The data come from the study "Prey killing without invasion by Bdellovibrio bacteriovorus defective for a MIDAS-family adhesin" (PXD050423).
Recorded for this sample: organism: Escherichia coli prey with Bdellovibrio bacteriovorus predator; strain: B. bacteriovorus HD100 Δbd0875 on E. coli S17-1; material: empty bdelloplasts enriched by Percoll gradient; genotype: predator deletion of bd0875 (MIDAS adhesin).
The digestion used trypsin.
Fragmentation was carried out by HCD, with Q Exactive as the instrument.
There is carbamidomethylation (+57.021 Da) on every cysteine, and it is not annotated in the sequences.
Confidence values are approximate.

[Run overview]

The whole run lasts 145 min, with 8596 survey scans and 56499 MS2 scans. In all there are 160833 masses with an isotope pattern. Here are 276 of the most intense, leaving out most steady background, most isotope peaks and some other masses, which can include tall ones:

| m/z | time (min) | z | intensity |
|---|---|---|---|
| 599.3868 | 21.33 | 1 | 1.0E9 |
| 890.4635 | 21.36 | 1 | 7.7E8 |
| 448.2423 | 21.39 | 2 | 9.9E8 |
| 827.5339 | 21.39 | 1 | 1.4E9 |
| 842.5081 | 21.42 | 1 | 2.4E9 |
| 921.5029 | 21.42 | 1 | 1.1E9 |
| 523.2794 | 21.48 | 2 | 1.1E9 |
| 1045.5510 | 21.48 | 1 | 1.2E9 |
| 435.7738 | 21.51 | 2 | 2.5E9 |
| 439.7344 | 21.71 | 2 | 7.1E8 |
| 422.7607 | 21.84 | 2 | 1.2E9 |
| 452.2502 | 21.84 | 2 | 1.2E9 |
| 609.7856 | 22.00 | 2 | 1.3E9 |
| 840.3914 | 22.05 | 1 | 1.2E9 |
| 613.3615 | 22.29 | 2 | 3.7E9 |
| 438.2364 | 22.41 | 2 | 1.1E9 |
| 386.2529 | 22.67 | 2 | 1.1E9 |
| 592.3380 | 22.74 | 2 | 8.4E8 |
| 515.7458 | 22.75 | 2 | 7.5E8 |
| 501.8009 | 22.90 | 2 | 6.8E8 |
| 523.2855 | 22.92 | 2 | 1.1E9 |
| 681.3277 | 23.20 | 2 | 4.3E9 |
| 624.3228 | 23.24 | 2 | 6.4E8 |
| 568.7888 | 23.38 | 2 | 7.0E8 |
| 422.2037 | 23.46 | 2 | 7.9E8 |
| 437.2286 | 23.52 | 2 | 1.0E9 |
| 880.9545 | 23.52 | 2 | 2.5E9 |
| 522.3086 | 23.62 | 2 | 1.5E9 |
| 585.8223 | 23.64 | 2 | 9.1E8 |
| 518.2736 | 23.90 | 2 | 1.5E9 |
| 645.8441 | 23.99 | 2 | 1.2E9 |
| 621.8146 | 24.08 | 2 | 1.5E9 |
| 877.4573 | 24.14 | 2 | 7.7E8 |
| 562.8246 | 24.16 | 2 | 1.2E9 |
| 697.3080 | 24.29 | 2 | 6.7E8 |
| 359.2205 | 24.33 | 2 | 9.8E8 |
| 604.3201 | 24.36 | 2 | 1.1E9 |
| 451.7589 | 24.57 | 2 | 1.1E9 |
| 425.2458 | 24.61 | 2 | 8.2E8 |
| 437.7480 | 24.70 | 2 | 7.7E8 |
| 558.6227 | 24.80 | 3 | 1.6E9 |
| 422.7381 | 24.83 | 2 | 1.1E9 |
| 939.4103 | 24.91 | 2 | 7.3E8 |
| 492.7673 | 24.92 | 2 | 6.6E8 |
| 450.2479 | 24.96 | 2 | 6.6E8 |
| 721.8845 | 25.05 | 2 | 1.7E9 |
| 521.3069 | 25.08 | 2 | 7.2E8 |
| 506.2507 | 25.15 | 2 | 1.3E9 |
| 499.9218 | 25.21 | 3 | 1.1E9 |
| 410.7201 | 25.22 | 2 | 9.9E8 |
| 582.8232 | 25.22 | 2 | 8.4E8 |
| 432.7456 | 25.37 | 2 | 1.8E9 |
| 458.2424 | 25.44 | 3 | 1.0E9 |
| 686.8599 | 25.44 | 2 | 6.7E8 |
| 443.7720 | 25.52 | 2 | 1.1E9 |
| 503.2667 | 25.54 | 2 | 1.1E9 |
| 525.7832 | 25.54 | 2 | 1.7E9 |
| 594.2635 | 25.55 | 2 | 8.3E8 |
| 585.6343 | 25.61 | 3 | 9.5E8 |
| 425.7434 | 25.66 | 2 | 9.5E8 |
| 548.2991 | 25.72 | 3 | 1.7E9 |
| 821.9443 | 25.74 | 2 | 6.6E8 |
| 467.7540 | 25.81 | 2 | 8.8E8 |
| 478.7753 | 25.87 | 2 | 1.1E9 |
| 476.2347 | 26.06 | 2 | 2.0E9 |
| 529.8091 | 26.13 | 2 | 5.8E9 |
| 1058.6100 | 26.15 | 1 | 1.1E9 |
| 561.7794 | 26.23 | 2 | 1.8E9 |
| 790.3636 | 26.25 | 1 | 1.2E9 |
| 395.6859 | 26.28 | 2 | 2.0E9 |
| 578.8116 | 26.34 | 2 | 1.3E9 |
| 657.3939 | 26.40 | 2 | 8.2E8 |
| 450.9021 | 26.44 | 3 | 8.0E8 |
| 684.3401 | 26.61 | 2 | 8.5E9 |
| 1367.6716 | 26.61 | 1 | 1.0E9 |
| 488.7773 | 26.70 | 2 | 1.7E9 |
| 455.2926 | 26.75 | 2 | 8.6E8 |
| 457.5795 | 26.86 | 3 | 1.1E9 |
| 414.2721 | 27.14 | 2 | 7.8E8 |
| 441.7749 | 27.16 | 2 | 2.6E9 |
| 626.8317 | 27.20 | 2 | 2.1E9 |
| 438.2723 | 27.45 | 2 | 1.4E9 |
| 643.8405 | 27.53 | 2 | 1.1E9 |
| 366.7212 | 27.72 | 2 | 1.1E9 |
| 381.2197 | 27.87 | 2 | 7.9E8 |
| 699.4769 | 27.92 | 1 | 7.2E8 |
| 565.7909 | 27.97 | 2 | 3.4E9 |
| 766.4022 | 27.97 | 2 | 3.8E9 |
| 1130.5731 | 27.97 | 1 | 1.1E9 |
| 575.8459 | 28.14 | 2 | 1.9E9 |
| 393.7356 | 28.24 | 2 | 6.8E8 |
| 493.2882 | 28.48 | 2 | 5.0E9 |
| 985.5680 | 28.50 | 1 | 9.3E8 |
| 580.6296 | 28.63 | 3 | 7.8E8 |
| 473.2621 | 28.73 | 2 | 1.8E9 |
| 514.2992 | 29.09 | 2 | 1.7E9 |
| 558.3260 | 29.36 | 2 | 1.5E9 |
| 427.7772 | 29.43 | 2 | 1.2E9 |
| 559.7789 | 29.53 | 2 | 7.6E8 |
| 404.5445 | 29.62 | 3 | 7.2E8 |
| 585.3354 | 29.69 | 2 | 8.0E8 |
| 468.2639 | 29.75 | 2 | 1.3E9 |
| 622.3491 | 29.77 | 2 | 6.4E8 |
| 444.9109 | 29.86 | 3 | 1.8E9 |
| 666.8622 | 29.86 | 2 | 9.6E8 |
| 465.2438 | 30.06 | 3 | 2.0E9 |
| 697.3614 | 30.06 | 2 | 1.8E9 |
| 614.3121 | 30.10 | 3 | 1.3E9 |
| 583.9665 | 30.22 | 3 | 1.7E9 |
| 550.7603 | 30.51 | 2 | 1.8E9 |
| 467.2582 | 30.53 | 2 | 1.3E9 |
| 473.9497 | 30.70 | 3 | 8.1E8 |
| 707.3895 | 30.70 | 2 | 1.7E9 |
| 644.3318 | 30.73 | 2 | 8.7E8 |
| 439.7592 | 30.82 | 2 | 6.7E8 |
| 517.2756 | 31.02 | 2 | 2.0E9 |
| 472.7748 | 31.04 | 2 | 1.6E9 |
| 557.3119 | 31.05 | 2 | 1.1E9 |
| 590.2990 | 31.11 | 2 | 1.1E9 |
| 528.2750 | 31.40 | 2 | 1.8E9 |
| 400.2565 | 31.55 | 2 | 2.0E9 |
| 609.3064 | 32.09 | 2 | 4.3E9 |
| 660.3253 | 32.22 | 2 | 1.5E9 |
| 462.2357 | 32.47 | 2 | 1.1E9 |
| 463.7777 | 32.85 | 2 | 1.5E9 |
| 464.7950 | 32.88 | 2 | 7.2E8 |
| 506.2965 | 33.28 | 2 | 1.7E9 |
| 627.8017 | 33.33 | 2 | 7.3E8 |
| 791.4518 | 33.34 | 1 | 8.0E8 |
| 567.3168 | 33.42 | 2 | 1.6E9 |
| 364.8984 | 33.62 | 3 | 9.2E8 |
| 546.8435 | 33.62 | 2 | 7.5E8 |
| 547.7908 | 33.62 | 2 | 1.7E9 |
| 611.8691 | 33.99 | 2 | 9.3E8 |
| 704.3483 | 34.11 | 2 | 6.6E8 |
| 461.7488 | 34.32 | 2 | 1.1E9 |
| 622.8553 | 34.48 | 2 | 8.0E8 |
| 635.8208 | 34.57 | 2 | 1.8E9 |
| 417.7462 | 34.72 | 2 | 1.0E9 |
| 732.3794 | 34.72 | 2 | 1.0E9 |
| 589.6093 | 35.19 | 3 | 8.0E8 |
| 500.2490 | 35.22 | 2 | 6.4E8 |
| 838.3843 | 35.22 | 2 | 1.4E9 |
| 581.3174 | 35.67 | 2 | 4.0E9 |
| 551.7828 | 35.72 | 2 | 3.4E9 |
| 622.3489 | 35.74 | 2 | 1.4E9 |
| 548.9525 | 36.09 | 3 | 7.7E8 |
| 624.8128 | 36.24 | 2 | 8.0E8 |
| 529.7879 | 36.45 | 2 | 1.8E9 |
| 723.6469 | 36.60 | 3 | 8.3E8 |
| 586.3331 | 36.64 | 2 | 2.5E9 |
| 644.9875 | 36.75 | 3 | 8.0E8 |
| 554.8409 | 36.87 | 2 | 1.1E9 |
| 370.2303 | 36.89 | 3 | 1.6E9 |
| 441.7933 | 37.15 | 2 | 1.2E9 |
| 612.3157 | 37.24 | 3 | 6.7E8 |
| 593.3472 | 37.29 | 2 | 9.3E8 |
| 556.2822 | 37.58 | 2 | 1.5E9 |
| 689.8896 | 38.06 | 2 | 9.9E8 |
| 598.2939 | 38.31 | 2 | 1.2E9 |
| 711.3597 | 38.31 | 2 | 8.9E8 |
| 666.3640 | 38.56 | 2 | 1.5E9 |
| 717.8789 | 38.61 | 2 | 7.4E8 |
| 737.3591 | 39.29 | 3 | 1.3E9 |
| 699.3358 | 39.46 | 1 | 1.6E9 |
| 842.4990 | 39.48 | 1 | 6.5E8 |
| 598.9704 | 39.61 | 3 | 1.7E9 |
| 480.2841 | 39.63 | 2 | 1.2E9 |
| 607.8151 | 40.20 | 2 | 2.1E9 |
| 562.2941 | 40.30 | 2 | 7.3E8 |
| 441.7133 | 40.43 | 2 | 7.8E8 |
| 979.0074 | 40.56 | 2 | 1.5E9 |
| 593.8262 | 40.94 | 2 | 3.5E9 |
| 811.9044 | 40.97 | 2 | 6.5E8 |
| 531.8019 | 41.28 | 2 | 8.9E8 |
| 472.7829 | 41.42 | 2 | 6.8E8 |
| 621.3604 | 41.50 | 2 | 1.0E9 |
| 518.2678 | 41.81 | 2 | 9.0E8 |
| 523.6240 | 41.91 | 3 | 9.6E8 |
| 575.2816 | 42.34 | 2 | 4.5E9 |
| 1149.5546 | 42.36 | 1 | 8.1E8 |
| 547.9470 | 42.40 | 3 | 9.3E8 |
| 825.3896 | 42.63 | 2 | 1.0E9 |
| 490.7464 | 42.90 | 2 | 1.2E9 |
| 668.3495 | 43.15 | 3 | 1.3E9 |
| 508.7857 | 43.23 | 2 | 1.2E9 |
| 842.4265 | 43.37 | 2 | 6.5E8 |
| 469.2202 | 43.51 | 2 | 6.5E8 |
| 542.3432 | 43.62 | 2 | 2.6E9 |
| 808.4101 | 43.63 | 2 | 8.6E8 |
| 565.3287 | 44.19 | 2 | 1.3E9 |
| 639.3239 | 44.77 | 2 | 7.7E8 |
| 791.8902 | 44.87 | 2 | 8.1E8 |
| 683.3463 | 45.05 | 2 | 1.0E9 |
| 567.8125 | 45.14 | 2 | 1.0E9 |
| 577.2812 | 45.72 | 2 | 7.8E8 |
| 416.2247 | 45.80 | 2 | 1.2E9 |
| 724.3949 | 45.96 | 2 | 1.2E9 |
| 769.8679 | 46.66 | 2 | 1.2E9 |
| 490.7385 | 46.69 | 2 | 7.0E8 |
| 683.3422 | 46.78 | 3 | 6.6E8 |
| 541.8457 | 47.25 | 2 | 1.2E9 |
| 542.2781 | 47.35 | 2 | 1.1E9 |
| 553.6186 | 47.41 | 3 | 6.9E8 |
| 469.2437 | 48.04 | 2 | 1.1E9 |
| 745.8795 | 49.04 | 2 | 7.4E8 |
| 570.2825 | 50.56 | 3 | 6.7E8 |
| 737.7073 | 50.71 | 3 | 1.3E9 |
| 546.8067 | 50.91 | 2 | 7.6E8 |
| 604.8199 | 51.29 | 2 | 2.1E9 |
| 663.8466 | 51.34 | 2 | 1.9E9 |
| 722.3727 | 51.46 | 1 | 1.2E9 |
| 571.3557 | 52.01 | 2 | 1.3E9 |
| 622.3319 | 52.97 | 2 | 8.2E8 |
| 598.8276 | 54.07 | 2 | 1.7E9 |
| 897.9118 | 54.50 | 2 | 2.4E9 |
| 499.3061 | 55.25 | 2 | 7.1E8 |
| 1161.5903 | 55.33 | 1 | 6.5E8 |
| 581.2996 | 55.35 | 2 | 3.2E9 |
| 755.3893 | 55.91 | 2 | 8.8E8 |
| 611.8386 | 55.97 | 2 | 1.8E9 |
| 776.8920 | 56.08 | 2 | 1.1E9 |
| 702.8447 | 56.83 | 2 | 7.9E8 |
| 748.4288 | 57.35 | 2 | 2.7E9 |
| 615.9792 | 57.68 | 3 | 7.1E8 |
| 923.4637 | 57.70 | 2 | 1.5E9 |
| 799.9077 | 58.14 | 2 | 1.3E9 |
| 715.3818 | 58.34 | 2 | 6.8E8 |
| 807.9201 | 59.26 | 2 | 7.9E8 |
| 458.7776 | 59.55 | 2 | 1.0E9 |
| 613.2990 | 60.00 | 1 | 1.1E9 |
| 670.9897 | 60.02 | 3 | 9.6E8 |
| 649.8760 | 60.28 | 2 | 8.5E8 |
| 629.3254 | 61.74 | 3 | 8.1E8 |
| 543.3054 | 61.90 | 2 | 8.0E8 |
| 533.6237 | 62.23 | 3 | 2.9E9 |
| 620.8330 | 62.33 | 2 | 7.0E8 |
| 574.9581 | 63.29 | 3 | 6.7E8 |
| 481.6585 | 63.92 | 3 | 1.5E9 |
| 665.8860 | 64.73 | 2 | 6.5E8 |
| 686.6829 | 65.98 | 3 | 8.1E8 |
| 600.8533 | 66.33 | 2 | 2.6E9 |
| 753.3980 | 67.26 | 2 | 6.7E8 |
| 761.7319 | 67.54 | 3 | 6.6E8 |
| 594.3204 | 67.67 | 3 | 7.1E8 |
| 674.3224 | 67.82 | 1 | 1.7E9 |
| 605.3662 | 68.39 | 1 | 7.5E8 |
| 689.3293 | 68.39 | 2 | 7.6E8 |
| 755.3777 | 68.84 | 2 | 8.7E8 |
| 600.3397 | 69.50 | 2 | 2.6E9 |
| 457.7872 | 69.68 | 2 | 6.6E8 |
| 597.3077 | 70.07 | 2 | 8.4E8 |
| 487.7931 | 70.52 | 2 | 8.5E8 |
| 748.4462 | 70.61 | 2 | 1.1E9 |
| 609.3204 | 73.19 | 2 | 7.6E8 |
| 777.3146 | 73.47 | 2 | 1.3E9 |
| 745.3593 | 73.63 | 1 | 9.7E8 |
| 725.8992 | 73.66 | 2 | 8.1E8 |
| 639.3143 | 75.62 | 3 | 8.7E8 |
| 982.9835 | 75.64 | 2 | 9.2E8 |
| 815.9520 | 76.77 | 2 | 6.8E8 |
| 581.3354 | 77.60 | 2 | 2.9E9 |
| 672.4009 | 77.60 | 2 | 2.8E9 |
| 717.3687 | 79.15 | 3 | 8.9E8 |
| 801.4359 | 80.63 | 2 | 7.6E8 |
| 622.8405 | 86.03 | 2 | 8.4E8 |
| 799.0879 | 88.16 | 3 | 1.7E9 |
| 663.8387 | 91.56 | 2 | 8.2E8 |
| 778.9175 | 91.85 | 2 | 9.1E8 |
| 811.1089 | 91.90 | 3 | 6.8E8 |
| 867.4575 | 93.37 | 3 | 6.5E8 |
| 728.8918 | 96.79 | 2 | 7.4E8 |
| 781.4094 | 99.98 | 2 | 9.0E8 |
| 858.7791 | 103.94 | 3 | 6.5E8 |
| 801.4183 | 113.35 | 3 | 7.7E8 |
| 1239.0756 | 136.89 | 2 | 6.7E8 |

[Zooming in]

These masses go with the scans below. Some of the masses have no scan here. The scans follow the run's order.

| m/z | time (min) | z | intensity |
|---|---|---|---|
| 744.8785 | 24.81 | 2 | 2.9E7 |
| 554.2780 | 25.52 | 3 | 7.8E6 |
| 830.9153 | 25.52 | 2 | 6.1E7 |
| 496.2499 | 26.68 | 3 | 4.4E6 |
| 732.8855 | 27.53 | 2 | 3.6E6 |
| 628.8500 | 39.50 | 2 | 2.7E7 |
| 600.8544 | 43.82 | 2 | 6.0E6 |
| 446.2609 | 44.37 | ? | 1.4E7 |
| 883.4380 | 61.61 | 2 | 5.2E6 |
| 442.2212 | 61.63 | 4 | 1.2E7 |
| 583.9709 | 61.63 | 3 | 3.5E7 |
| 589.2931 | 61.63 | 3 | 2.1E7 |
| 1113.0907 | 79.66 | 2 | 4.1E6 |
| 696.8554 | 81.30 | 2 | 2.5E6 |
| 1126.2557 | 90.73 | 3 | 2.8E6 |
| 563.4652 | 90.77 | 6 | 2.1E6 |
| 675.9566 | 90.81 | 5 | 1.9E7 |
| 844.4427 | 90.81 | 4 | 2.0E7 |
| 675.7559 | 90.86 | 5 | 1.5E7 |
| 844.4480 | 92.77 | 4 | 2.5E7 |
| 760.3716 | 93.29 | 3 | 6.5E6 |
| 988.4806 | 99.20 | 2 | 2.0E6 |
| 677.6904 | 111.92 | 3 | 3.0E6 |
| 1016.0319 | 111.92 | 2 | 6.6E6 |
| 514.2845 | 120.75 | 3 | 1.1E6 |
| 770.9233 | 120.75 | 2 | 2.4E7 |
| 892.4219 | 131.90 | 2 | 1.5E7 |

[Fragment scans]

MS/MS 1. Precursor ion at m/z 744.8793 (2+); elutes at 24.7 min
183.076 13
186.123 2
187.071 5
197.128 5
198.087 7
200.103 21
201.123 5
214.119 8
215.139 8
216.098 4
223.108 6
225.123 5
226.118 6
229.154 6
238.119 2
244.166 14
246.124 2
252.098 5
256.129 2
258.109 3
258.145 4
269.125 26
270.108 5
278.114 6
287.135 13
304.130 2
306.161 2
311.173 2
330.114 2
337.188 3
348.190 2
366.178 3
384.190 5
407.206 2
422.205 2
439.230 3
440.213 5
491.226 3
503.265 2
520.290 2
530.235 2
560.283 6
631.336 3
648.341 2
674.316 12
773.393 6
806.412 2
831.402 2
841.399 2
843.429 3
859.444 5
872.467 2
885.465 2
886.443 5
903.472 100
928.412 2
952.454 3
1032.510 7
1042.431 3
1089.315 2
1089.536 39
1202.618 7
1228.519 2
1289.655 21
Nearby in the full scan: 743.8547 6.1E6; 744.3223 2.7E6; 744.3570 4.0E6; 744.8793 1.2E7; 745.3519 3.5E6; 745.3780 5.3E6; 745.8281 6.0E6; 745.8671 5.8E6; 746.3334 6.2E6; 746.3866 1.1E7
Plausible peptides:
#1 AQSIGEPGTQLTMR (99%)
Fragment annotation:
m/z 903.472: y8
m/z 1089.536: y10
m/z 269.125: b3-H2O
m/z 200.103: b2
m/z 1289.655: y12
m/z 287.135: b3
m/z 183.076: b2-NH3
m/z 215.139: int LT
m/z 1202.618: y11
m/z 1032.510: y9
m/z 198.087: int QS-H2O
m/z 187.071: int GE
m/z 384.190: int PGTQ
m/z 201.123: int SI
m/z 886.443: y8-NH3
m/z 270.108: b3-NH3
m/z 197.128: int LT-H2O
m/z 440.213: b5-NH3
m/z 216.098: int QS
m/z 258.145: int SIG
m/z 439.230: b5-H2O
m/z 520.290: y4
m/z 806.412: y7
m/z 407.206: y3
m/z 256.129: int PGT
m/z 503.265: y4-NH3
m/z 238.119: int PGT-H2O
m/z 306.161: y2
m/z 885.465: y8-H2O
m/z 648.341: y5
m/z 841.399: b9

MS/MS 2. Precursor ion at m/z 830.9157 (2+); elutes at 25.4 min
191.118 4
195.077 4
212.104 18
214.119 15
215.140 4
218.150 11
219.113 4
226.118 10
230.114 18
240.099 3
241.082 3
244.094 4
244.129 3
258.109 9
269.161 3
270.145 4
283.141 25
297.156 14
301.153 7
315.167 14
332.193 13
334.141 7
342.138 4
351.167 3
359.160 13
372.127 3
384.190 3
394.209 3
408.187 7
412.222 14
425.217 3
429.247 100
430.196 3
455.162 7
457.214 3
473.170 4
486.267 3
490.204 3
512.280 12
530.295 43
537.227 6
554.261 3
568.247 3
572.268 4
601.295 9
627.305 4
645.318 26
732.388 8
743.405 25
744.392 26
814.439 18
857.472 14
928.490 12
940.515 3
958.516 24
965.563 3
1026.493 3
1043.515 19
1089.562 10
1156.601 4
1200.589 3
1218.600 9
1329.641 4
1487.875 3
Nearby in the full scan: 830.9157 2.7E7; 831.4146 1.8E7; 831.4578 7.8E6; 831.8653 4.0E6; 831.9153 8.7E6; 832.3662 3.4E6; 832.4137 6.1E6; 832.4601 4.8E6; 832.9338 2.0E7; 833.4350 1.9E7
Plausible peptides:
#1 AAATQEMTLVDTPNAK (99%)
Fragment annotation:
m/z 429.247: y4
m/z 530.295: y5
m/z 744.392: y7
m/z 645.318: y6
m/z 283.141: int PNA
m/z 958.516: y9
m/z 230.114: int TQ
m/z 212.104: int PN
m/z 214.119: b3
m/z 412.222: y4-NH3
m/z 297.156: b4-H2O
m/z 857.472: y8
m/z 315.167: b4
m/z 332.193: y3
m/z 512.280: y5-H2O
m/z 218.150: y2
m/z 226.118: int AAT-H2O
m/z 1089.562: y10
m/z 258.109: int QE
m/z 601.295: y11-NH3++
m/z 1218.600: y11
m/z 301.153: int ATQ
m/z 572.268: b6
m/z 215.140: int TL
m/z 1329.641: b13
m/z 627.305: y6-H2O
m/z 425.217: b5-H2O
m/z 1200.589: y11-H2O
m/z 940.515: y9-H2O
m/z 240.099: int QE-H2O
m/z 554.261: b6-H2O
m/z 244.129: int AAT
m/z 384.190: int TPNA
m/z 430.196: int ATQE

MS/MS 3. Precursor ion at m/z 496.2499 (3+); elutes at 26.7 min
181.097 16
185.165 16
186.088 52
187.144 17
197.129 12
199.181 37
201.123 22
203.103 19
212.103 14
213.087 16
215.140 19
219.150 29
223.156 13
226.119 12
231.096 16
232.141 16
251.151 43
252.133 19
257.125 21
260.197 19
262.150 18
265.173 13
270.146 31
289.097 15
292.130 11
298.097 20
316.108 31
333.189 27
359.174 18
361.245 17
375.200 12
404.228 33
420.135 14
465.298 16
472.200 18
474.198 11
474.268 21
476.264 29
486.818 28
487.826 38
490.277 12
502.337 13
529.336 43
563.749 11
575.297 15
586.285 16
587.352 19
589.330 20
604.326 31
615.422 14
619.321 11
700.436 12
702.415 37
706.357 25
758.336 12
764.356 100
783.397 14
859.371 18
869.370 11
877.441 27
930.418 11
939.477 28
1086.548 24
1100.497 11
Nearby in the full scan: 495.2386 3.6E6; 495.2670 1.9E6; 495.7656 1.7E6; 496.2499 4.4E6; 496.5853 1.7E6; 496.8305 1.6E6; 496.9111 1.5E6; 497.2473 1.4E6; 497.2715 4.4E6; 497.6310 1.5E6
Plausible peptides:
#1 VATEFSETAPATLK with a sodium ion in place of a proton (+21.982 Da) (unlocalised) (40%)
Fragment annotation:
m/z 529.336: y5
m/z 939.477: y9
m/z 1086.548: y10
m/z 260.197: y2
m/z 361.245: y3
m/z 265.173: y5++
m/z 869.370: b8-H2O

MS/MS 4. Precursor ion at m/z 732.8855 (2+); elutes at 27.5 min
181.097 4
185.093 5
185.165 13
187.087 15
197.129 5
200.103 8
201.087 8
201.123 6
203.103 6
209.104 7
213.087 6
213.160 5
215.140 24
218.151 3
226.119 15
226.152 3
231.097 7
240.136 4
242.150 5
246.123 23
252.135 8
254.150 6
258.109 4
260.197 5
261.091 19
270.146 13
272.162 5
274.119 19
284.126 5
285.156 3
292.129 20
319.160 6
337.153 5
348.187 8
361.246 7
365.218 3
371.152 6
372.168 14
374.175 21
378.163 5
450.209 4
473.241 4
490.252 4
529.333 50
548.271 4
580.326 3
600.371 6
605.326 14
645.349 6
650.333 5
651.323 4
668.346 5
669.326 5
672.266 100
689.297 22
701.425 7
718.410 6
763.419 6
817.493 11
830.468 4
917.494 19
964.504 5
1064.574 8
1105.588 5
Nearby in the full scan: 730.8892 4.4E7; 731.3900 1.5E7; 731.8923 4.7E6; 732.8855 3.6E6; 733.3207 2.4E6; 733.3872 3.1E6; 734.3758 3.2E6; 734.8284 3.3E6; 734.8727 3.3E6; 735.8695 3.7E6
Plausible peptides:
#1 VATEFSETAPATLK (99%)
Fragment annotation:
m/z 529.333: y5
m/z 917.494: y9
m/z 1064.574: y10
m/z 361.246: y3
m/z 701.425: y7
m/z 254.150: b3-H2O
m/z 600.371: y6
m/z 272.162: b3
m/z 260.197: y2
m/z 830.468: y8
m/z 548.271: b5

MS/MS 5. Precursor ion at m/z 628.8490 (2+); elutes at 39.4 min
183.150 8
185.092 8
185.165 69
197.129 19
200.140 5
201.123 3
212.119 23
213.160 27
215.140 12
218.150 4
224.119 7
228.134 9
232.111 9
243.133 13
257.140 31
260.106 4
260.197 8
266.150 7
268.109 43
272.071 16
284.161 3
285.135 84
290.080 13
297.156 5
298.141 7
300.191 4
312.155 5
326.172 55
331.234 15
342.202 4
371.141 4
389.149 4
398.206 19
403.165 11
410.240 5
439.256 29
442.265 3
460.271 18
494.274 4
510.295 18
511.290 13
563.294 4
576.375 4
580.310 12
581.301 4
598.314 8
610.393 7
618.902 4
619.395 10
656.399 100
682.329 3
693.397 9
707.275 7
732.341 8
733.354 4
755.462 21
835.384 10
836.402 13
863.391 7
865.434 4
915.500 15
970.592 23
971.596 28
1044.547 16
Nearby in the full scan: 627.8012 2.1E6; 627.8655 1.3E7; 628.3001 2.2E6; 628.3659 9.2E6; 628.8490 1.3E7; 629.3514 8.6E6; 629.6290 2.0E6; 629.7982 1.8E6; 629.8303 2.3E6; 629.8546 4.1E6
Plausible peptides:
#1 VLECVPVELAK (99%)
Fragment annotation:
m/z 656.399: y6
m/z 185.165: a2
m/z 326.172: int PVE
m/z 439.256: int PVEL
m/z 213.160: b2
m/z 755.462: y7
m/z 510.295: int PVELA
m/z 460.271: y4
m/z 1044.547: y9
m/z 331.234: y3
m/z 915.500: y8
m/z 403.165: int LEC
m/z 200.140: y2-H2O
m/z 342.202: b3
m/z 218.150: y2
m/z 371.141: int ECV-H2O
m/z 389.149: int ECV
m/z 201.123: y2-NH3
m/z 442.265: y4-H2O

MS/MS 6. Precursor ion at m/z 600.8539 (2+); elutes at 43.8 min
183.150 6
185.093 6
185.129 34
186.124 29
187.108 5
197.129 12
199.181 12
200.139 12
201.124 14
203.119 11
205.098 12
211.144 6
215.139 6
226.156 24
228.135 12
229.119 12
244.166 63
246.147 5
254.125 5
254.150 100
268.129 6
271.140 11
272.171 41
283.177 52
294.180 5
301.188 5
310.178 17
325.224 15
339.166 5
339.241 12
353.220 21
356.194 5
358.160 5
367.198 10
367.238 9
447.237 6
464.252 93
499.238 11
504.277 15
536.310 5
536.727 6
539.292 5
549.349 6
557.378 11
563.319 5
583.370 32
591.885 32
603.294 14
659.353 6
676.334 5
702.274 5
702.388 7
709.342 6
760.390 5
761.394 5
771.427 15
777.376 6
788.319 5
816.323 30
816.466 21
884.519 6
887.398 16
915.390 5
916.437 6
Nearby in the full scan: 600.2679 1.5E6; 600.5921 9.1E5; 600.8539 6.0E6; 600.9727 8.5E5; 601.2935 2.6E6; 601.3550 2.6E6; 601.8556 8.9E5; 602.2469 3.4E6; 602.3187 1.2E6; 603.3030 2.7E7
Plausible peptides:
#1 LASLPGVVPGKY (99%)
Fragment annotation:
m/z 254.150: b3-H2O
m/z 464.252: y4
m/z 244.166: a3
m/z 283.177: int PGK
m/z 185.129: b2
m/z 816.466: y8
m/z 353.220: int PGVV
m/z 310.178: y2
m/z 367.198: y3
m/z 367.238: b4-H2O
m/z 702.388: y7-NH3
m/z 563.319: y5

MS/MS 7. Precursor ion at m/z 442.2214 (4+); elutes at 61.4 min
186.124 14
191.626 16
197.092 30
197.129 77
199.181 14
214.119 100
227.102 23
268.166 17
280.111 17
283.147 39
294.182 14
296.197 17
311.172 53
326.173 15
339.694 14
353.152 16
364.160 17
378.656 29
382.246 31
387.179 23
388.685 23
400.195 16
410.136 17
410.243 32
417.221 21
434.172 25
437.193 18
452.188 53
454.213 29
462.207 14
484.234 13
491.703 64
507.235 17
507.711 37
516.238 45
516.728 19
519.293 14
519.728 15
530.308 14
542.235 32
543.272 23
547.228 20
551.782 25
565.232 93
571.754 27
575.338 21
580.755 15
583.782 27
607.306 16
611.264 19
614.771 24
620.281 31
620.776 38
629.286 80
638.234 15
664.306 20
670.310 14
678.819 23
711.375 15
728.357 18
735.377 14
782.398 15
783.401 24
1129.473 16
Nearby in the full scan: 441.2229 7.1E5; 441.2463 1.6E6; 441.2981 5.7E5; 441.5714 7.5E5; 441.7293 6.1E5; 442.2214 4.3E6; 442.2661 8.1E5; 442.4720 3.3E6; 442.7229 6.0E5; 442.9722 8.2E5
Plausible peptides:
#1 VNPVVPEVVNQVCFK with a calcium ion in place of two protons (+37.947 Da) (unlocalised) (90%)
Fragment annotation:
m/z 214.119: b2
m/z 629.286: y10++
m/z 311.172: b3
m/z 620.776: y10-NH3++
m/z 410.243: b4
m/z 382.246: a4
m/z 620.281: y10-H2O++
m/z 197.092: b2-NH3
m/z 454.213: y3
m/z 571.754: y9-H2O++
m/z 678.819: y11++
m/z 728.357: y12++
m/z 296.197: int PVV
m/z 580.755: y9++
m/z 186.124: a2
m/z 294.182: y2
m/z 670.310: y11-NH3++

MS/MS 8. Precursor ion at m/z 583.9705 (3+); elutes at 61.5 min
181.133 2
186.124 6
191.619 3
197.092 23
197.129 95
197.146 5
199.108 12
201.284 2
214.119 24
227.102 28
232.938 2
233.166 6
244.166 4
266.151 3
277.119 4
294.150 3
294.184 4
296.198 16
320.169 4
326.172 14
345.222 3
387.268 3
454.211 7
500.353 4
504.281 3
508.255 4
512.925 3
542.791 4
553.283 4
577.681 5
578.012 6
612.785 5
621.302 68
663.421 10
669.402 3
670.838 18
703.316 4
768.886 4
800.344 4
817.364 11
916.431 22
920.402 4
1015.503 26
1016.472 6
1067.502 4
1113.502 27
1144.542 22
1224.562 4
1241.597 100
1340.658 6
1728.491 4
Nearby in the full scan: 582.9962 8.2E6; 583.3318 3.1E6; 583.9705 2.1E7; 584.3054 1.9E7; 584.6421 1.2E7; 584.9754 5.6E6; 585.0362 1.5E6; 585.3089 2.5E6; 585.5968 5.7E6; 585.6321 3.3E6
Plausible peptides: no peptide assigned

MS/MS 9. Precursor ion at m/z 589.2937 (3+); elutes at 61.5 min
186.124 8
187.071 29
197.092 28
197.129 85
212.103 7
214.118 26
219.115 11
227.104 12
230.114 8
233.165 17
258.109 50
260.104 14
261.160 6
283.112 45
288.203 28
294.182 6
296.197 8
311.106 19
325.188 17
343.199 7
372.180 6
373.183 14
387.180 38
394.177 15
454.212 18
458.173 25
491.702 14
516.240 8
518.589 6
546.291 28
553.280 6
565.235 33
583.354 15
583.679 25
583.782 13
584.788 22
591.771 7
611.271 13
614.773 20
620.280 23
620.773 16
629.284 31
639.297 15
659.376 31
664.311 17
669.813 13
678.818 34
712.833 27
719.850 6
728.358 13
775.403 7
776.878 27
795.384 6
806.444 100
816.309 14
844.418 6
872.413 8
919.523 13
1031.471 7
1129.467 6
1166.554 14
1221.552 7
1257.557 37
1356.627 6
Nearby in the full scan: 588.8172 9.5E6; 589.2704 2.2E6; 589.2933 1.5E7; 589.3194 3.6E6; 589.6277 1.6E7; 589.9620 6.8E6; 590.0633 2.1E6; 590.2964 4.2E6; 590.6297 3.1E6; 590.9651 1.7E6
Same neutral mass and time as scan 7, whose b2, y2, y3, y10++, y11++ and y12++ are here too. So this is probably the same peptide, although on its own this scan gives no match.
Plausible peptides: no confident match

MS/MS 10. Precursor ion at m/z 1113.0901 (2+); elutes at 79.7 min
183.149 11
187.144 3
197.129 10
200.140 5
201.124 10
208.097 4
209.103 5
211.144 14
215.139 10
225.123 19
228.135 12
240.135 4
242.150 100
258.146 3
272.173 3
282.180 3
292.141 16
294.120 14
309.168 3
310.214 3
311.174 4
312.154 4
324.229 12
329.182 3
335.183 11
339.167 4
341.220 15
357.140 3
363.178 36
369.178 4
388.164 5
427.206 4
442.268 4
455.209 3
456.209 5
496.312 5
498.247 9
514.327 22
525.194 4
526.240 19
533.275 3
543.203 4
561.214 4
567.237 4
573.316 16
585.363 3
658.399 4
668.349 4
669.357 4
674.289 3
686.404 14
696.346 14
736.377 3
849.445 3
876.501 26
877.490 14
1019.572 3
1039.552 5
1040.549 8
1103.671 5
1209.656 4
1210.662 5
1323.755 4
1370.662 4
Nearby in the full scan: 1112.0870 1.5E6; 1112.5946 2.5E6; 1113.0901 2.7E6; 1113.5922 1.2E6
Plausible peptides: no peptide assigned

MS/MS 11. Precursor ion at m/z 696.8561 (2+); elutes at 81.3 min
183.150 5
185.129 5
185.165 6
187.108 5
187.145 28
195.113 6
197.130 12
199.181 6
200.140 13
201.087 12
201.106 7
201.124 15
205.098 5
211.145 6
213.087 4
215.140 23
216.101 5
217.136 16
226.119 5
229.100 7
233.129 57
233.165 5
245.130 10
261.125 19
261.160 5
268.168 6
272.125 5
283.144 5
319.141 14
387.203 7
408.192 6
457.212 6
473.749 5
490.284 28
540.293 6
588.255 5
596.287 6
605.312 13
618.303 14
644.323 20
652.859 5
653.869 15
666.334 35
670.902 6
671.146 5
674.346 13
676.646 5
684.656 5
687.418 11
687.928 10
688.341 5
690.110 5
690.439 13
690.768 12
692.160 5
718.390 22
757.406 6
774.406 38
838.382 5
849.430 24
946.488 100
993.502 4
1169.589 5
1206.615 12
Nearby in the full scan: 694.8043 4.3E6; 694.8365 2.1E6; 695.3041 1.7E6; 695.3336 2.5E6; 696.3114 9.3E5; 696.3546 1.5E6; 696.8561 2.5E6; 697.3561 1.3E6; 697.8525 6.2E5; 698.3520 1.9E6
Plausible peptides:
#1 SVPYPMLDMIAR (99%)
Fragment annotation:
m/z 946.488: y8
m/z 490.284: y4
m/z 849.430: y7
m/z 718.390: y6
m/z 605.312: y5
m/z 1206.615: y10
m/z 457.212: int PMLD
m/z 187.108: b2
m/z 473.749: y8++
m/z 688.341: precursor-NH3++
m/z 588.255: int PMLDM

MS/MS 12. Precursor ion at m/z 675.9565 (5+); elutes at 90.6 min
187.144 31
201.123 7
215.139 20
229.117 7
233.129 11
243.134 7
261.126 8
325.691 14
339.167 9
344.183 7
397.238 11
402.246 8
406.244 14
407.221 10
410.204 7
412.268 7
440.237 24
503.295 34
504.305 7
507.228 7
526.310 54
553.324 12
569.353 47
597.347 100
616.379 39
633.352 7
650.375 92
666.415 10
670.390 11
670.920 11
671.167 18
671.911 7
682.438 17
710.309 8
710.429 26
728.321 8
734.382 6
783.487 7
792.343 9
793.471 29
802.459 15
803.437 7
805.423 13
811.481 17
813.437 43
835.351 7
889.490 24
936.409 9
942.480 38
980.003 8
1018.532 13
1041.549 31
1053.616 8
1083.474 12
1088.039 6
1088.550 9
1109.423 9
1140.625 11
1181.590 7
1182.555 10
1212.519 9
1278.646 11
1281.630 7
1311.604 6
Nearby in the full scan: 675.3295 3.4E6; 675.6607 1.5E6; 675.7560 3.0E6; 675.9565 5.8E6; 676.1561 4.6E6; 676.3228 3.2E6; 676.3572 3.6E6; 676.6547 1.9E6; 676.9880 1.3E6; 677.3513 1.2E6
Plausible peptides:
#1 RAIANAITLEFTDGTRFEEVVVEYPIGHAR at M+1 (99%)
Fragment annotation:
m/z 597.347: b6
m/z 650.375: y6
m/z 526.310: b5
m/z 569.353: a6
m/z 813.437: y7
m/z 942.480: y8
m/z 187.144: int IT-CO
m/z 1041.549: y9
m/z 793.471: b8-H2O
m/z 710.429: b7
m/z 440.237: y4
m/z 215.139: int IT
m/z 682.438: a7
m/z 811.481: b8
m/z 406.244: b8++
m/z 325.691: y6++
m/z 553.324: y5
m/z 233.129: int YP-CO
m/z 397.238: b8-H2O++
m/z 1140.625: y10
m/z 407.221: y7++
m/z 1088.550: y19++ isotope
m/z 1053.616: b10
m/z 980.003: y17++
m/z 261.126: int YP
m/z 201.123: int EV-CO
m/z 783.487: a8
m/z 412.268: b4
m/z 243.134: int LE
m/z 229.117: int EV
m/z 633.352: y6-NH3
m/z 344.183: int TLE
m/z 1088.039: y19++

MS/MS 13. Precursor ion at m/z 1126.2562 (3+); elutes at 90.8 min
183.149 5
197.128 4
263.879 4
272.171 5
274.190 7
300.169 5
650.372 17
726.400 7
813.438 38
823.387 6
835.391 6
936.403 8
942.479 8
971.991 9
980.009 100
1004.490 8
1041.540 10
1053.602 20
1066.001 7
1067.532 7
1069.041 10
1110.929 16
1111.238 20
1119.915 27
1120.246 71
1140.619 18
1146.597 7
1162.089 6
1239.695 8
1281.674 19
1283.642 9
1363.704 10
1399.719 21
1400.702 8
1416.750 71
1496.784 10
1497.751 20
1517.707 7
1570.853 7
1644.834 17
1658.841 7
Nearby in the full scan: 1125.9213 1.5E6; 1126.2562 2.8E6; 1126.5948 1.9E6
Plausible peptides:
#1 RAIANAITLEFTDGTRFEEVVVEYPIGHAR at M+2 (90%)
Fragment annotation:
m/z 980.009: y17++
m/z 1416.750: b13
m/z 1120.246: precursor-NH3+++ isotope
m/z 813.438: y7
m/z 1119.915: precursor-NH3+++
m/z 1399.719: b13-NH3
m/z 1053.602: b10
m/z 1497.751: y13
m/z 1281.674: b23++
m/z 1140.619: y10
m/z 650.372: y6
m/z 1644.834: y14
m/z 1496.784: b27++
m/z 1041.540: y9
m/z 1239.695: y11
m/z 942.479: y8

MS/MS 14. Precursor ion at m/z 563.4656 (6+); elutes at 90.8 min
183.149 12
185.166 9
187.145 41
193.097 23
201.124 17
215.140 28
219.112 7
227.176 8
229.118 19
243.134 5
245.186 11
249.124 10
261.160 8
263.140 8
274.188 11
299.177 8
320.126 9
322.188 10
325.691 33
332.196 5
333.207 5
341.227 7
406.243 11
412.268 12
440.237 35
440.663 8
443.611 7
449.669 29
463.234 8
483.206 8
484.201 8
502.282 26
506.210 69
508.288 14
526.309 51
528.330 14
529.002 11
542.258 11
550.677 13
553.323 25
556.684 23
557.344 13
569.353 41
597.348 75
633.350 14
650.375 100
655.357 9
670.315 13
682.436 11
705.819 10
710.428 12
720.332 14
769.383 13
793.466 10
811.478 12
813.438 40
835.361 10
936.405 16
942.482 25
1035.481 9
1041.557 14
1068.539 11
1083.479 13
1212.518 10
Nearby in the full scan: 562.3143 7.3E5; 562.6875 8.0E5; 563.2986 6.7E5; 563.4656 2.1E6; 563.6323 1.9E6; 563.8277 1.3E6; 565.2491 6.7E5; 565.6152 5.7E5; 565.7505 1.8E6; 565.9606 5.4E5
Plausible peptides:
#1 RAIANAITLEFTDGTRFEEVVVEYPIGHAR at M+1 (90%)
Fragment annotation:
m/z 650.375: y6
m/z 597.348: b6
m/z 526.309: b5
m/z 187.145: int IT-CO
m/z 569.353: a6
m/z 813.438: y7
m/z 440.237: y4
m/z 325.691: y6++
m/z 215.140: int IT
m/z 553.323: y5
m/z 942.482: y8
m/z 229.118: int EV
m/z 201.124: int EV-CO
m/z 1041.557: y9
m/z 633.350: y6-NH3
m/z 710.428: b7
m/z 811.478: b8
m/z 412.268: b4
m/z 682.436: a7
m/z 1068.539: b19++
m/z 406.243: b8++
m/z 793.466: b8-H2O
m/z 249.124: int FT
m/z 463.234: y8-NH3++
m/z 299.177: b6++
m/z 341.227: b3
m/z 243.134: int LE

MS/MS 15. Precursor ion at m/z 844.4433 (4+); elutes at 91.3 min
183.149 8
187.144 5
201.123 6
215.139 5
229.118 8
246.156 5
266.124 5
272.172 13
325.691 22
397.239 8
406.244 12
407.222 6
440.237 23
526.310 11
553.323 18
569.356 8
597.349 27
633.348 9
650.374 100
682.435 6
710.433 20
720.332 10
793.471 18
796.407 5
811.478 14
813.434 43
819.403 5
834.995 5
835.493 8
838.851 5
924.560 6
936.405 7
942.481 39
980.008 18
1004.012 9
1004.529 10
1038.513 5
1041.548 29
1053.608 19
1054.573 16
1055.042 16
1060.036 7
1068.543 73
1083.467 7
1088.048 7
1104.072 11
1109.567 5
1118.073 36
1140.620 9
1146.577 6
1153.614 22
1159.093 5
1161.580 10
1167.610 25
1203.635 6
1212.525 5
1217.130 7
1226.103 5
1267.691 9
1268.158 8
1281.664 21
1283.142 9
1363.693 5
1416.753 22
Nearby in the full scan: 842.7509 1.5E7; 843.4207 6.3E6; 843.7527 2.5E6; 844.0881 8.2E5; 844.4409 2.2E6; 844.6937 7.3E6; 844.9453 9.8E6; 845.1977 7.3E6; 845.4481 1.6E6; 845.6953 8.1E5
Plausible peptides:
#1 RAIANAITLEFTDGTRFEEVVVEYPIGHAR (99%)
Fragment annotation:
m/z 650.374: y6
m/z 1068.543: b19++
m/z 813.434: y7
m/z 942.481: y8
m/z 1118.073: b20++
m/z 1041.548: y9
m/z 597.349: b6
m/z 1167.610: b21++
m/z 440.237: y4
m/z 1416.753: b13
m/z 325.691: y6++
m/z 1281.664: b23++
m/z 710.433: b7
m/z 1053.608: b10
m/z 793.471: b8-H2O
m/z 553.323: y5
m/z 980.008: y17++
m/z 811.478: b8
m/z 406.244: b8++
m/z 526.310: b5
m/z 1161.580: y20++
m/z 1004.012: b18++
m/z 633.348: y6-NH3
m/z 1140.620: y10
m/z 569.356: a6
m/z 397.239: b8-H2O++
m/z 229.118: int EV
m/z 1060.036: b19-NH3++
m/z 1088.048: y19++
m/z 924.560: b9
m/z 407.222: y7++
m/z 682.435: a7
m/z 201.123: int EV-CO
m/z 1226.103: y21++
m/z 187.144: int IT-CO
m/z 1109.567: b20-NH3++
m/z 215.139: int IT
m/z 796.407: y7-NH3
m/z 1159.093: b21-NH3++
m/z 246.156: y2
m/z 266.124: int GHA

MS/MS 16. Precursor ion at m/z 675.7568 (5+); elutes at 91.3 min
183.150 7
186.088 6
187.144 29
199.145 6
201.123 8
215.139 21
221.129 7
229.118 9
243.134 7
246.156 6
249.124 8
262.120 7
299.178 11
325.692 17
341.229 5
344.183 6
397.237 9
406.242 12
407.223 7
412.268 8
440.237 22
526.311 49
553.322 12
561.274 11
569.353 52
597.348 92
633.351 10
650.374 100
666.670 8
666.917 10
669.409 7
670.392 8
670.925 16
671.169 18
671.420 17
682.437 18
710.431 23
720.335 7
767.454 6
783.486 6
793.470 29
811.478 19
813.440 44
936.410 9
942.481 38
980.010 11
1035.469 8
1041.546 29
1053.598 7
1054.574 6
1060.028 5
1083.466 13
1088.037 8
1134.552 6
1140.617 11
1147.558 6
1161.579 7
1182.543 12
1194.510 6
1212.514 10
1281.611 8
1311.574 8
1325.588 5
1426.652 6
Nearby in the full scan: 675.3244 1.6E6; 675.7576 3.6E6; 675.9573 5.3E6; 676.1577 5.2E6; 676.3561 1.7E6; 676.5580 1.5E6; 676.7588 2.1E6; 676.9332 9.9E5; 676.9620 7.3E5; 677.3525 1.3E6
The same neutral mass as scan 15, at another charge and at about the same time. Shared peaks include that scan's y7, y7++, y8, y9, y10, y17++, y19++ and y20++.
Plausible peptides:
#1 RAIANAITLEFTDGTRFEEVVVEYPIGHAR (99%)
Fragment annotation:
m/z 650.374: y6
m/z 597.348: b6
m/z 569.353: a6
m/z 526.311: b5
m/z 813.440: y7
m/z 942.481: y8
m/z 187.144: int IT-CO
m/z 793.470: b8-H2O
m/z 1041.546: y9
m/z 710.431: b7
m/z 440.237: y4
m/z 215.139: int IT
m/z 811.478: b8
m/z 682.437: a7
m/z 325.692: y6++
m/z 553.322: y5
m/z 406.242: b8++
m/z 980.010: y17++
m/z 299.178: b6++
m/z 1140.617: y10
m/z 633.351: y6-NH3
m/z 229.118: int EV
m/z 397.237: b8-H2O++
m/z 412.268: b4
m/z 249.124: int FT
m/z 201.123: int EV-CO
m/z 1088.037: y19++
m/z 243.134: int LE
m/z 1161.579: y20++
m/z 1053.598: b10
m/z 221.129: int FT-CO
m/z 407.223: y7++
m/z 344.183: int TLE
m/z 783.486: a8
m/z 186.088: int AN
m/z 199.145: int VV
m/z 246.156: y2
m/z 341.229: b3
m/z 1060.028: b19-NH3++

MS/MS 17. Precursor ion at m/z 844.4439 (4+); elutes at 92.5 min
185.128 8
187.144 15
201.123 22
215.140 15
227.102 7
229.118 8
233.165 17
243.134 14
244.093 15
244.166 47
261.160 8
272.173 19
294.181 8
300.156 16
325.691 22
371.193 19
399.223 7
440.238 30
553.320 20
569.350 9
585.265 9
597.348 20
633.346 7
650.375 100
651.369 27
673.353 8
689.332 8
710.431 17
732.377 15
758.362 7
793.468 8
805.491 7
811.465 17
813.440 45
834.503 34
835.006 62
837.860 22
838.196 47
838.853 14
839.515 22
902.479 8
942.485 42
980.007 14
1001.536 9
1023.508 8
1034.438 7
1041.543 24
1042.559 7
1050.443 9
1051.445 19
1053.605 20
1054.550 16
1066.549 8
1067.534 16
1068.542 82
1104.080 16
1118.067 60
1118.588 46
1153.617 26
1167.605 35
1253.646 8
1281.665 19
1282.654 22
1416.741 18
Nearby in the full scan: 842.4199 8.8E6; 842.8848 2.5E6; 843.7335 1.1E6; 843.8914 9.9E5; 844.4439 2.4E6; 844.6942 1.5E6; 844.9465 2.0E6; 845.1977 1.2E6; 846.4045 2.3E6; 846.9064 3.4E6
The same neutral mass as scan 16, at another charge. Recurring here: that scan's y4, y5, y6, y6++, y7, y8, y9 and y17++.
Plausible peptides:
#1 RAIANAITLEFTDGTRFEEVVVEYPIGHAR (99%)
Fragment annotation:
m/z 650.375: y6
m/z 1068.542: b19++
m/z 1118.067: b20++
m/z 813.440: y7
m/z 942.485: y8
m/z 1167.605: b21++
m/z 440.238: y4
m/z 651.369: b12++
m/z 1041.543: y9
m/z 325.691: y6++
m/z 1282.654: y22++
m/z 201.123: int EV-CO
m/z 1053.605: b10
m/z 597.348: b6
m/z 553.320: y5
m/z 1281.665: b23++
m/z 1416.741: b13
m/z 710.431: b7
m/z 811.465: b8
m/z 1067.534: b29+++
m/z 215.140: int IT
m/z 187.144: int IT-CO
m/z 243.134: int LE
m/z 980.007: y17++
m/z 569.350: a6
m/z 793.468: b8-H2O
m/z 229.118: int EV
m/z 185.128: int AI
m/z 633.346: y6-NH3

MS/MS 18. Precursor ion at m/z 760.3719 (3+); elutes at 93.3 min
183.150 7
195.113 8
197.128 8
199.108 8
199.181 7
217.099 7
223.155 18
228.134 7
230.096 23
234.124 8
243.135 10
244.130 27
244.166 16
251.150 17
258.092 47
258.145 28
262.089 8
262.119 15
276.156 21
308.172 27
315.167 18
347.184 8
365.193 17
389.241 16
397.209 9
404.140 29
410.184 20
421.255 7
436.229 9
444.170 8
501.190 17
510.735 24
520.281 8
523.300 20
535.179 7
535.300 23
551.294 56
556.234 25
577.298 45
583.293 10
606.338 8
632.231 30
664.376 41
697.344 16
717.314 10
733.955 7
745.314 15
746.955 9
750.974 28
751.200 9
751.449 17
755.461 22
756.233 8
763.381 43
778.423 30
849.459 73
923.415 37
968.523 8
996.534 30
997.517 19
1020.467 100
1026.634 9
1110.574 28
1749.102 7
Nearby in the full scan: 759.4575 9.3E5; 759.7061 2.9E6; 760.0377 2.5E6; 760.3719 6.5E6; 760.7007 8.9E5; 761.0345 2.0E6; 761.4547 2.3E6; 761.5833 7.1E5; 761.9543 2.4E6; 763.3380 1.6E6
Plausible peptides:
#1 SGVAVHINAFNFPCWGMLEK at M+2 (99%)
Fragment annotation:
m/z 1020.467: y8
m/z 849.459: b9
m/z 551.294: b6
m/z 258.092: int PC
m/z 577.298: y5
m/z 763.381: y6
m/z 664.376: b7
m/z 923.415: y7
m/z 996.534: b10
m/z 632.231: int PCWGM
m/z 778.423: b8
m/z 404.140: int CWG
m/z 258.145: y2-H2O
m/z 1110.574: b11
m/z 308.172: int AVH
m/z 244.130: b3
m/z 510.735: y8++
m/z 230.096: int PC-CO
m/z 276.156: y2
m/z 523.300: a6
m/z 223.155: int HI-CO
m/z 315.167: b4
m/z 501.190: int PCWG
m/z 365.193: int HIN
m/z 251.150: int HI
m/z 389.241: y3
m/z 262.119: int FN
m/z 745.314: int PCWGML
m/z 243.135: int LE
m/z 436.229: int HINA
m/z 520.281: y4
m/z 444.170: int PCW
m/z 234.124: int FN-CO
m/z 421.255: int AVHI
m/z 228.134: int IN
m/z 535.179: int CWGM

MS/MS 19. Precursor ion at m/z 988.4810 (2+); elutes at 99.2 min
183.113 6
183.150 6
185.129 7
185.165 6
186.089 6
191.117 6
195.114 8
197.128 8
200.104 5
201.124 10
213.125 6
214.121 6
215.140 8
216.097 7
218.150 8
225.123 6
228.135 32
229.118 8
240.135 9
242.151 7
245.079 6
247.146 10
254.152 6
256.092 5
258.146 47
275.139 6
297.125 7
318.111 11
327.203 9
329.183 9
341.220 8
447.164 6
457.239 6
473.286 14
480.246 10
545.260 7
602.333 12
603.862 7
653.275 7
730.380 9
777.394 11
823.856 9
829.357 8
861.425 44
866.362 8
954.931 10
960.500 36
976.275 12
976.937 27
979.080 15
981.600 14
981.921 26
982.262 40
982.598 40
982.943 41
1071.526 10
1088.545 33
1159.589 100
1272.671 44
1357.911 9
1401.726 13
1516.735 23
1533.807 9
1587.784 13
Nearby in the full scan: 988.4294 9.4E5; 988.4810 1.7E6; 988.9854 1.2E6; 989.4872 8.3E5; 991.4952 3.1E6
Plausible peptides:
#1 TGVMADEIAQVMQENLAR (99%)
Fragment annotation:
m/z 1159.589: y10
m/z 258.146: b3
m/z 861.425: y7
m/z 1272.671: y11
m/z 960.500: y8
m/z 1088.545: y9
m/z 228.135: int QV
m/z 1516.735: y13
m/z 473.286: y4
m/z 1587.784: y14
m/z 1401.726: y12
m/z 602.333: y5
m/z 318.111: int MAD
m/z 1071.526: y9-NH3
m/z 730.380: y6
m/z 240.135: b3-H2O
m/z 185.129: int IA
m/z 245.079: int DE
m/z 200.104: int AQ

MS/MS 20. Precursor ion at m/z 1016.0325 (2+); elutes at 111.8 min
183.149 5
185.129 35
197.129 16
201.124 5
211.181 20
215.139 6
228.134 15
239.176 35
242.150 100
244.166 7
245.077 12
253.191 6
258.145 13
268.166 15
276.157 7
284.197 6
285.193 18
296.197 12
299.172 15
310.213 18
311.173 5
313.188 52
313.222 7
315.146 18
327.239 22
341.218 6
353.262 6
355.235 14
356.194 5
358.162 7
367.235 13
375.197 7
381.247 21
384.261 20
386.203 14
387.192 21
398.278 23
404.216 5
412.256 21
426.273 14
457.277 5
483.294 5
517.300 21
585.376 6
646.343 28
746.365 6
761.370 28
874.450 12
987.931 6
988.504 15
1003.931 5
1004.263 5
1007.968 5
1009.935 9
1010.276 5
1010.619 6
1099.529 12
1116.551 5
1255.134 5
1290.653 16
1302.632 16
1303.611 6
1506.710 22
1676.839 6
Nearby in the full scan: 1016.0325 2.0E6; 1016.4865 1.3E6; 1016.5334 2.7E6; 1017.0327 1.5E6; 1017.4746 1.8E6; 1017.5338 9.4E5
Plausible peptides:
#1 LAGLAVGFWQNLDELQEK (99%)
Fragment annotation:
m/z 242.150: b3
m/z 313.188: int AGLA
m/z 185.129: b2
m/z 646.343: y5
m/z 761.370: y6
m/z 398.278: a5
m/z 327.239: a4
m/z 517.300: y4
m/z 387.192: y3-NH3
m/z 315.146: int WQ
m/z 1302.632: y10
m/z 988.504: y8
m/z 228.134: int NL
m/z 426.273: b5
m/z 355.235: b4
m/z 386.203: y3-H2O
m/z 258.145: y2-H2O
m/z 1099.529: y9-NH3
m/z 245.077: int DE
m/z 874.450: y7
m/z 276.157: y2
m/z 358.162: int LDE
m/z 1676.839: y14
m/z 284.197: int LAV
m/z 341.218: int GLAV
m/z 1116.551: y9
m/z 404.216: y3
m/z 356.194: int QNL

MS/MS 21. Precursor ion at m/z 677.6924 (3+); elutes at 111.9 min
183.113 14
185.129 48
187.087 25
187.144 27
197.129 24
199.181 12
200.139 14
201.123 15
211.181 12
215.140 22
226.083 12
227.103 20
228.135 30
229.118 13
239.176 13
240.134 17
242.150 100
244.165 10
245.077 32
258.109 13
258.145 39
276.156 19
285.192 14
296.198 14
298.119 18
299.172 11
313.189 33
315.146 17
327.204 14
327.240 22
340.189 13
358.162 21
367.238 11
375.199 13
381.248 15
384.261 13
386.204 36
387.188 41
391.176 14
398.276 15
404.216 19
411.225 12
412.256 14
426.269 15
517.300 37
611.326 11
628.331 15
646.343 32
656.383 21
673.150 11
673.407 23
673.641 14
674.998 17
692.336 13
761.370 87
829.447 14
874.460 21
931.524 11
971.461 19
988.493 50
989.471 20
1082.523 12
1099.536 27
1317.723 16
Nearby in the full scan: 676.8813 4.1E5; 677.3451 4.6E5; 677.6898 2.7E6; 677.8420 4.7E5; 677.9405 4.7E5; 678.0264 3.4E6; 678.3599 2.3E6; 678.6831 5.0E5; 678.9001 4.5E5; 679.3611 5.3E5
Same neutral mass as scan 20, in a different charge state and at about the same time. The peaks in common include that scan's b5, y2, y3, y4, y5, y6, y7 and y8.
Plausible peptides:
#1 LAGLAVGFWQNLDELQEK (99%)
Fragment annotation:
m/z 242.150: b3
m/z 761.370: y6
m/z 988.493: y8
m/z 185.129: b2
m/z 387.188: y3-NH3
m/z 258.145: y2-H2O
m/z 517.300: y4
m/z 386.204: y3-H2O
m/z 313.189: int AGLA
m/z 245.077: int DE
m/z 646.343: y5
m/z 228.135: int NL
m/z 1099.536: y9-NH3
m/z 874.460: y7
m/z 358.162: int LDE
m/z 276.156: y2
m/z 404.216: y3
m/z 315.146: int WQ
m/z 628.331: y5-H2O
m/z 398.276: a5
m/z 426.269: b5
m/z 201.123: int LD-CO
m/z 200.139: int NL-CO
m/z 391.176: int GFW
m/z 258.109: int QE
m/z 229.118: int LD

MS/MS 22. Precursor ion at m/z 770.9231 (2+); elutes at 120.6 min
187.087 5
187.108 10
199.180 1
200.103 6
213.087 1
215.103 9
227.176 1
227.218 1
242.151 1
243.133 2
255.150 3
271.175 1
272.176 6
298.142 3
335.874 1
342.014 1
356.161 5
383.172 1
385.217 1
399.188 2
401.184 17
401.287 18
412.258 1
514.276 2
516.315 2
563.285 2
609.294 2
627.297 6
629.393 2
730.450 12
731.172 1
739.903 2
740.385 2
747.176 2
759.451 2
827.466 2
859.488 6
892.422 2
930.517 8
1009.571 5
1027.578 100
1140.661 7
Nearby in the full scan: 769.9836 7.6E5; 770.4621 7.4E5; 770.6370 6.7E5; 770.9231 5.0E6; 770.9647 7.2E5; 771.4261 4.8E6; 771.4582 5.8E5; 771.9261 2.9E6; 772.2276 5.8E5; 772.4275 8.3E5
Plausible peptides:
#1 DVWLPAETLDLIR (99%)
Fragment annotation:
m/z 1027.578: y9
m/z 401.287: y3
m/z 401.184: b3
m/z 730.450: y6
m/z 187.108: a2
m/z 215.103: b2
m/z 930.517: y8
m/z 1140.661: y10
m/z 859.488: y7
m/z 627.297: int PAETLD
m/z 1009.571: y9-H2O
m/z 298.142: int PAE
m/z 516.315: y4
m/z 629.393: y5
m/z 399.188: int PAET
m/z 383.172: b3-H2O
m/z 227.176: int LI
m/z 271.175: y2-NH3
m/z 199.180: int LI-CO

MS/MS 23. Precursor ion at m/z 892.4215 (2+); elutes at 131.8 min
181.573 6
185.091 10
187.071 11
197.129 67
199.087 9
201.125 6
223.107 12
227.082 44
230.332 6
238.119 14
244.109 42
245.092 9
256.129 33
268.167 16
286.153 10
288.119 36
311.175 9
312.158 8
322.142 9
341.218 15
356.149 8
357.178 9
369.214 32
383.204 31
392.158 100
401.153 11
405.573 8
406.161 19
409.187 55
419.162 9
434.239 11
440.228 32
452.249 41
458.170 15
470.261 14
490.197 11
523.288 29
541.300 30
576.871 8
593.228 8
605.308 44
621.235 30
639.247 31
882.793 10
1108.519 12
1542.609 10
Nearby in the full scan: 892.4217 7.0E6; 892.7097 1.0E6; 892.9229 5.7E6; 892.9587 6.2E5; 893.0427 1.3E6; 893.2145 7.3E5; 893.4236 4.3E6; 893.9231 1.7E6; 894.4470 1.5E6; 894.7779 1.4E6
Plausible peptides:
#1 TGEMGYPSALTAPVWGF (90%)
Fragment annotation:
m/z 409.187: y3
m/z 605.308: y5
m/z 288.119: b3
m/z 256.129: int PSA
m/z 369.214: int PSAL
m/z 440.228: int PVWG
m/z 639.247: b6
m/z 541.300: int PSALTA
m/z 621.235: b6-H2O
m/z 268.167: int APV
m/z 458.170: b5-H2O
m/z 238.119: int PSA-H2O
m/z 470.261: int PSALT
m/z 223.107: y2
m/z 401.153: b4-H2O
m/z 419.162: b4

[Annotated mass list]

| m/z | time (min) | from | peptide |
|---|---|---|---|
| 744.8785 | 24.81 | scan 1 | AQSIGEPGTQLTMR |
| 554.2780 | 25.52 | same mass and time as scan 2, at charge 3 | AAATQEMTLVDTPNAK |
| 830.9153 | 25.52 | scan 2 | AAATQEMTLVDTPNAK |
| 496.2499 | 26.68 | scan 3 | VATEFSETAPATLK and a sodium ion in place of a proton (+21.982 Da), position not fixed by the fragments (only a guess) |
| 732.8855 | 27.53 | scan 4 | VATEFSETAPATLK |
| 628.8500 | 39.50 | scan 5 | VLECVPVELAK |
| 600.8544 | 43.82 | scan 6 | LASLPGVVPGKY |
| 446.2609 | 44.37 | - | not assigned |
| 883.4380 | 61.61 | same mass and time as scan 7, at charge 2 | VNPVVPEVVNQVCFK plus a calcium ion in place of two protons (+37.947 Da), site not determined |
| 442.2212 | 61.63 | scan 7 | VNPVVPEVVNQVCFK and a calcium ion in place of two protons (+37.947 Da), position not fixed by the fragments |
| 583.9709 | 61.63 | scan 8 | not assigned |
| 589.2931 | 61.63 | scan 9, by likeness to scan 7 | VNPVVPEVVNQVCFK + a calcium ion in place of two protons (+37.947 Da) (site open) |
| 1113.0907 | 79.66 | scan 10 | not assigned |
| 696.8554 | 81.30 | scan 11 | SVPYPMLDMIAR |
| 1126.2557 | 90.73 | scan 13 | RAIANAITLEFTDGTRFEEVVVEYPIGHAR at M+2 |
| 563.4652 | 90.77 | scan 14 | RAIANAITLEFTDGTRFEEVVVEYPIGHAR at M+1 |
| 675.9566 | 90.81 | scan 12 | RAIANAITLEFTDGTRFEEVVVEYPIGHAR at M+1 |
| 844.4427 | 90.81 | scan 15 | RAIANAITLEFTDGTRFEEVVVEYPIGHAR |
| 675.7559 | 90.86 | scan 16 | RAIANAITLEFTDGTRFEEVVVEYPIGHAR |
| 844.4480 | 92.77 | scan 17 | RAIANAITLEFTDGTRFEEVVVEYPIGHAR |
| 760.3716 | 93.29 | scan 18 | SGVAVHINAFNFPCWGMLEK at M+2 |
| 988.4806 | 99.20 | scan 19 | TGVMADEIAQVMQENLAR |
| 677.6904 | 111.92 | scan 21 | LAGLAVGFWQNLDELQEK |
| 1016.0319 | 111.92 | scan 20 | LAGLAVGFWQNLDELQEK |
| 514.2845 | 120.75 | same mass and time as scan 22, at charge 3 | DVWLPAETLDLIR |
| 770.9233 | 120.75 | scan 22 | DVWLPAETLDLIR |
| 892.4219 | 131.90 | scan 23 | TGEMGYPSALTAPVWGF |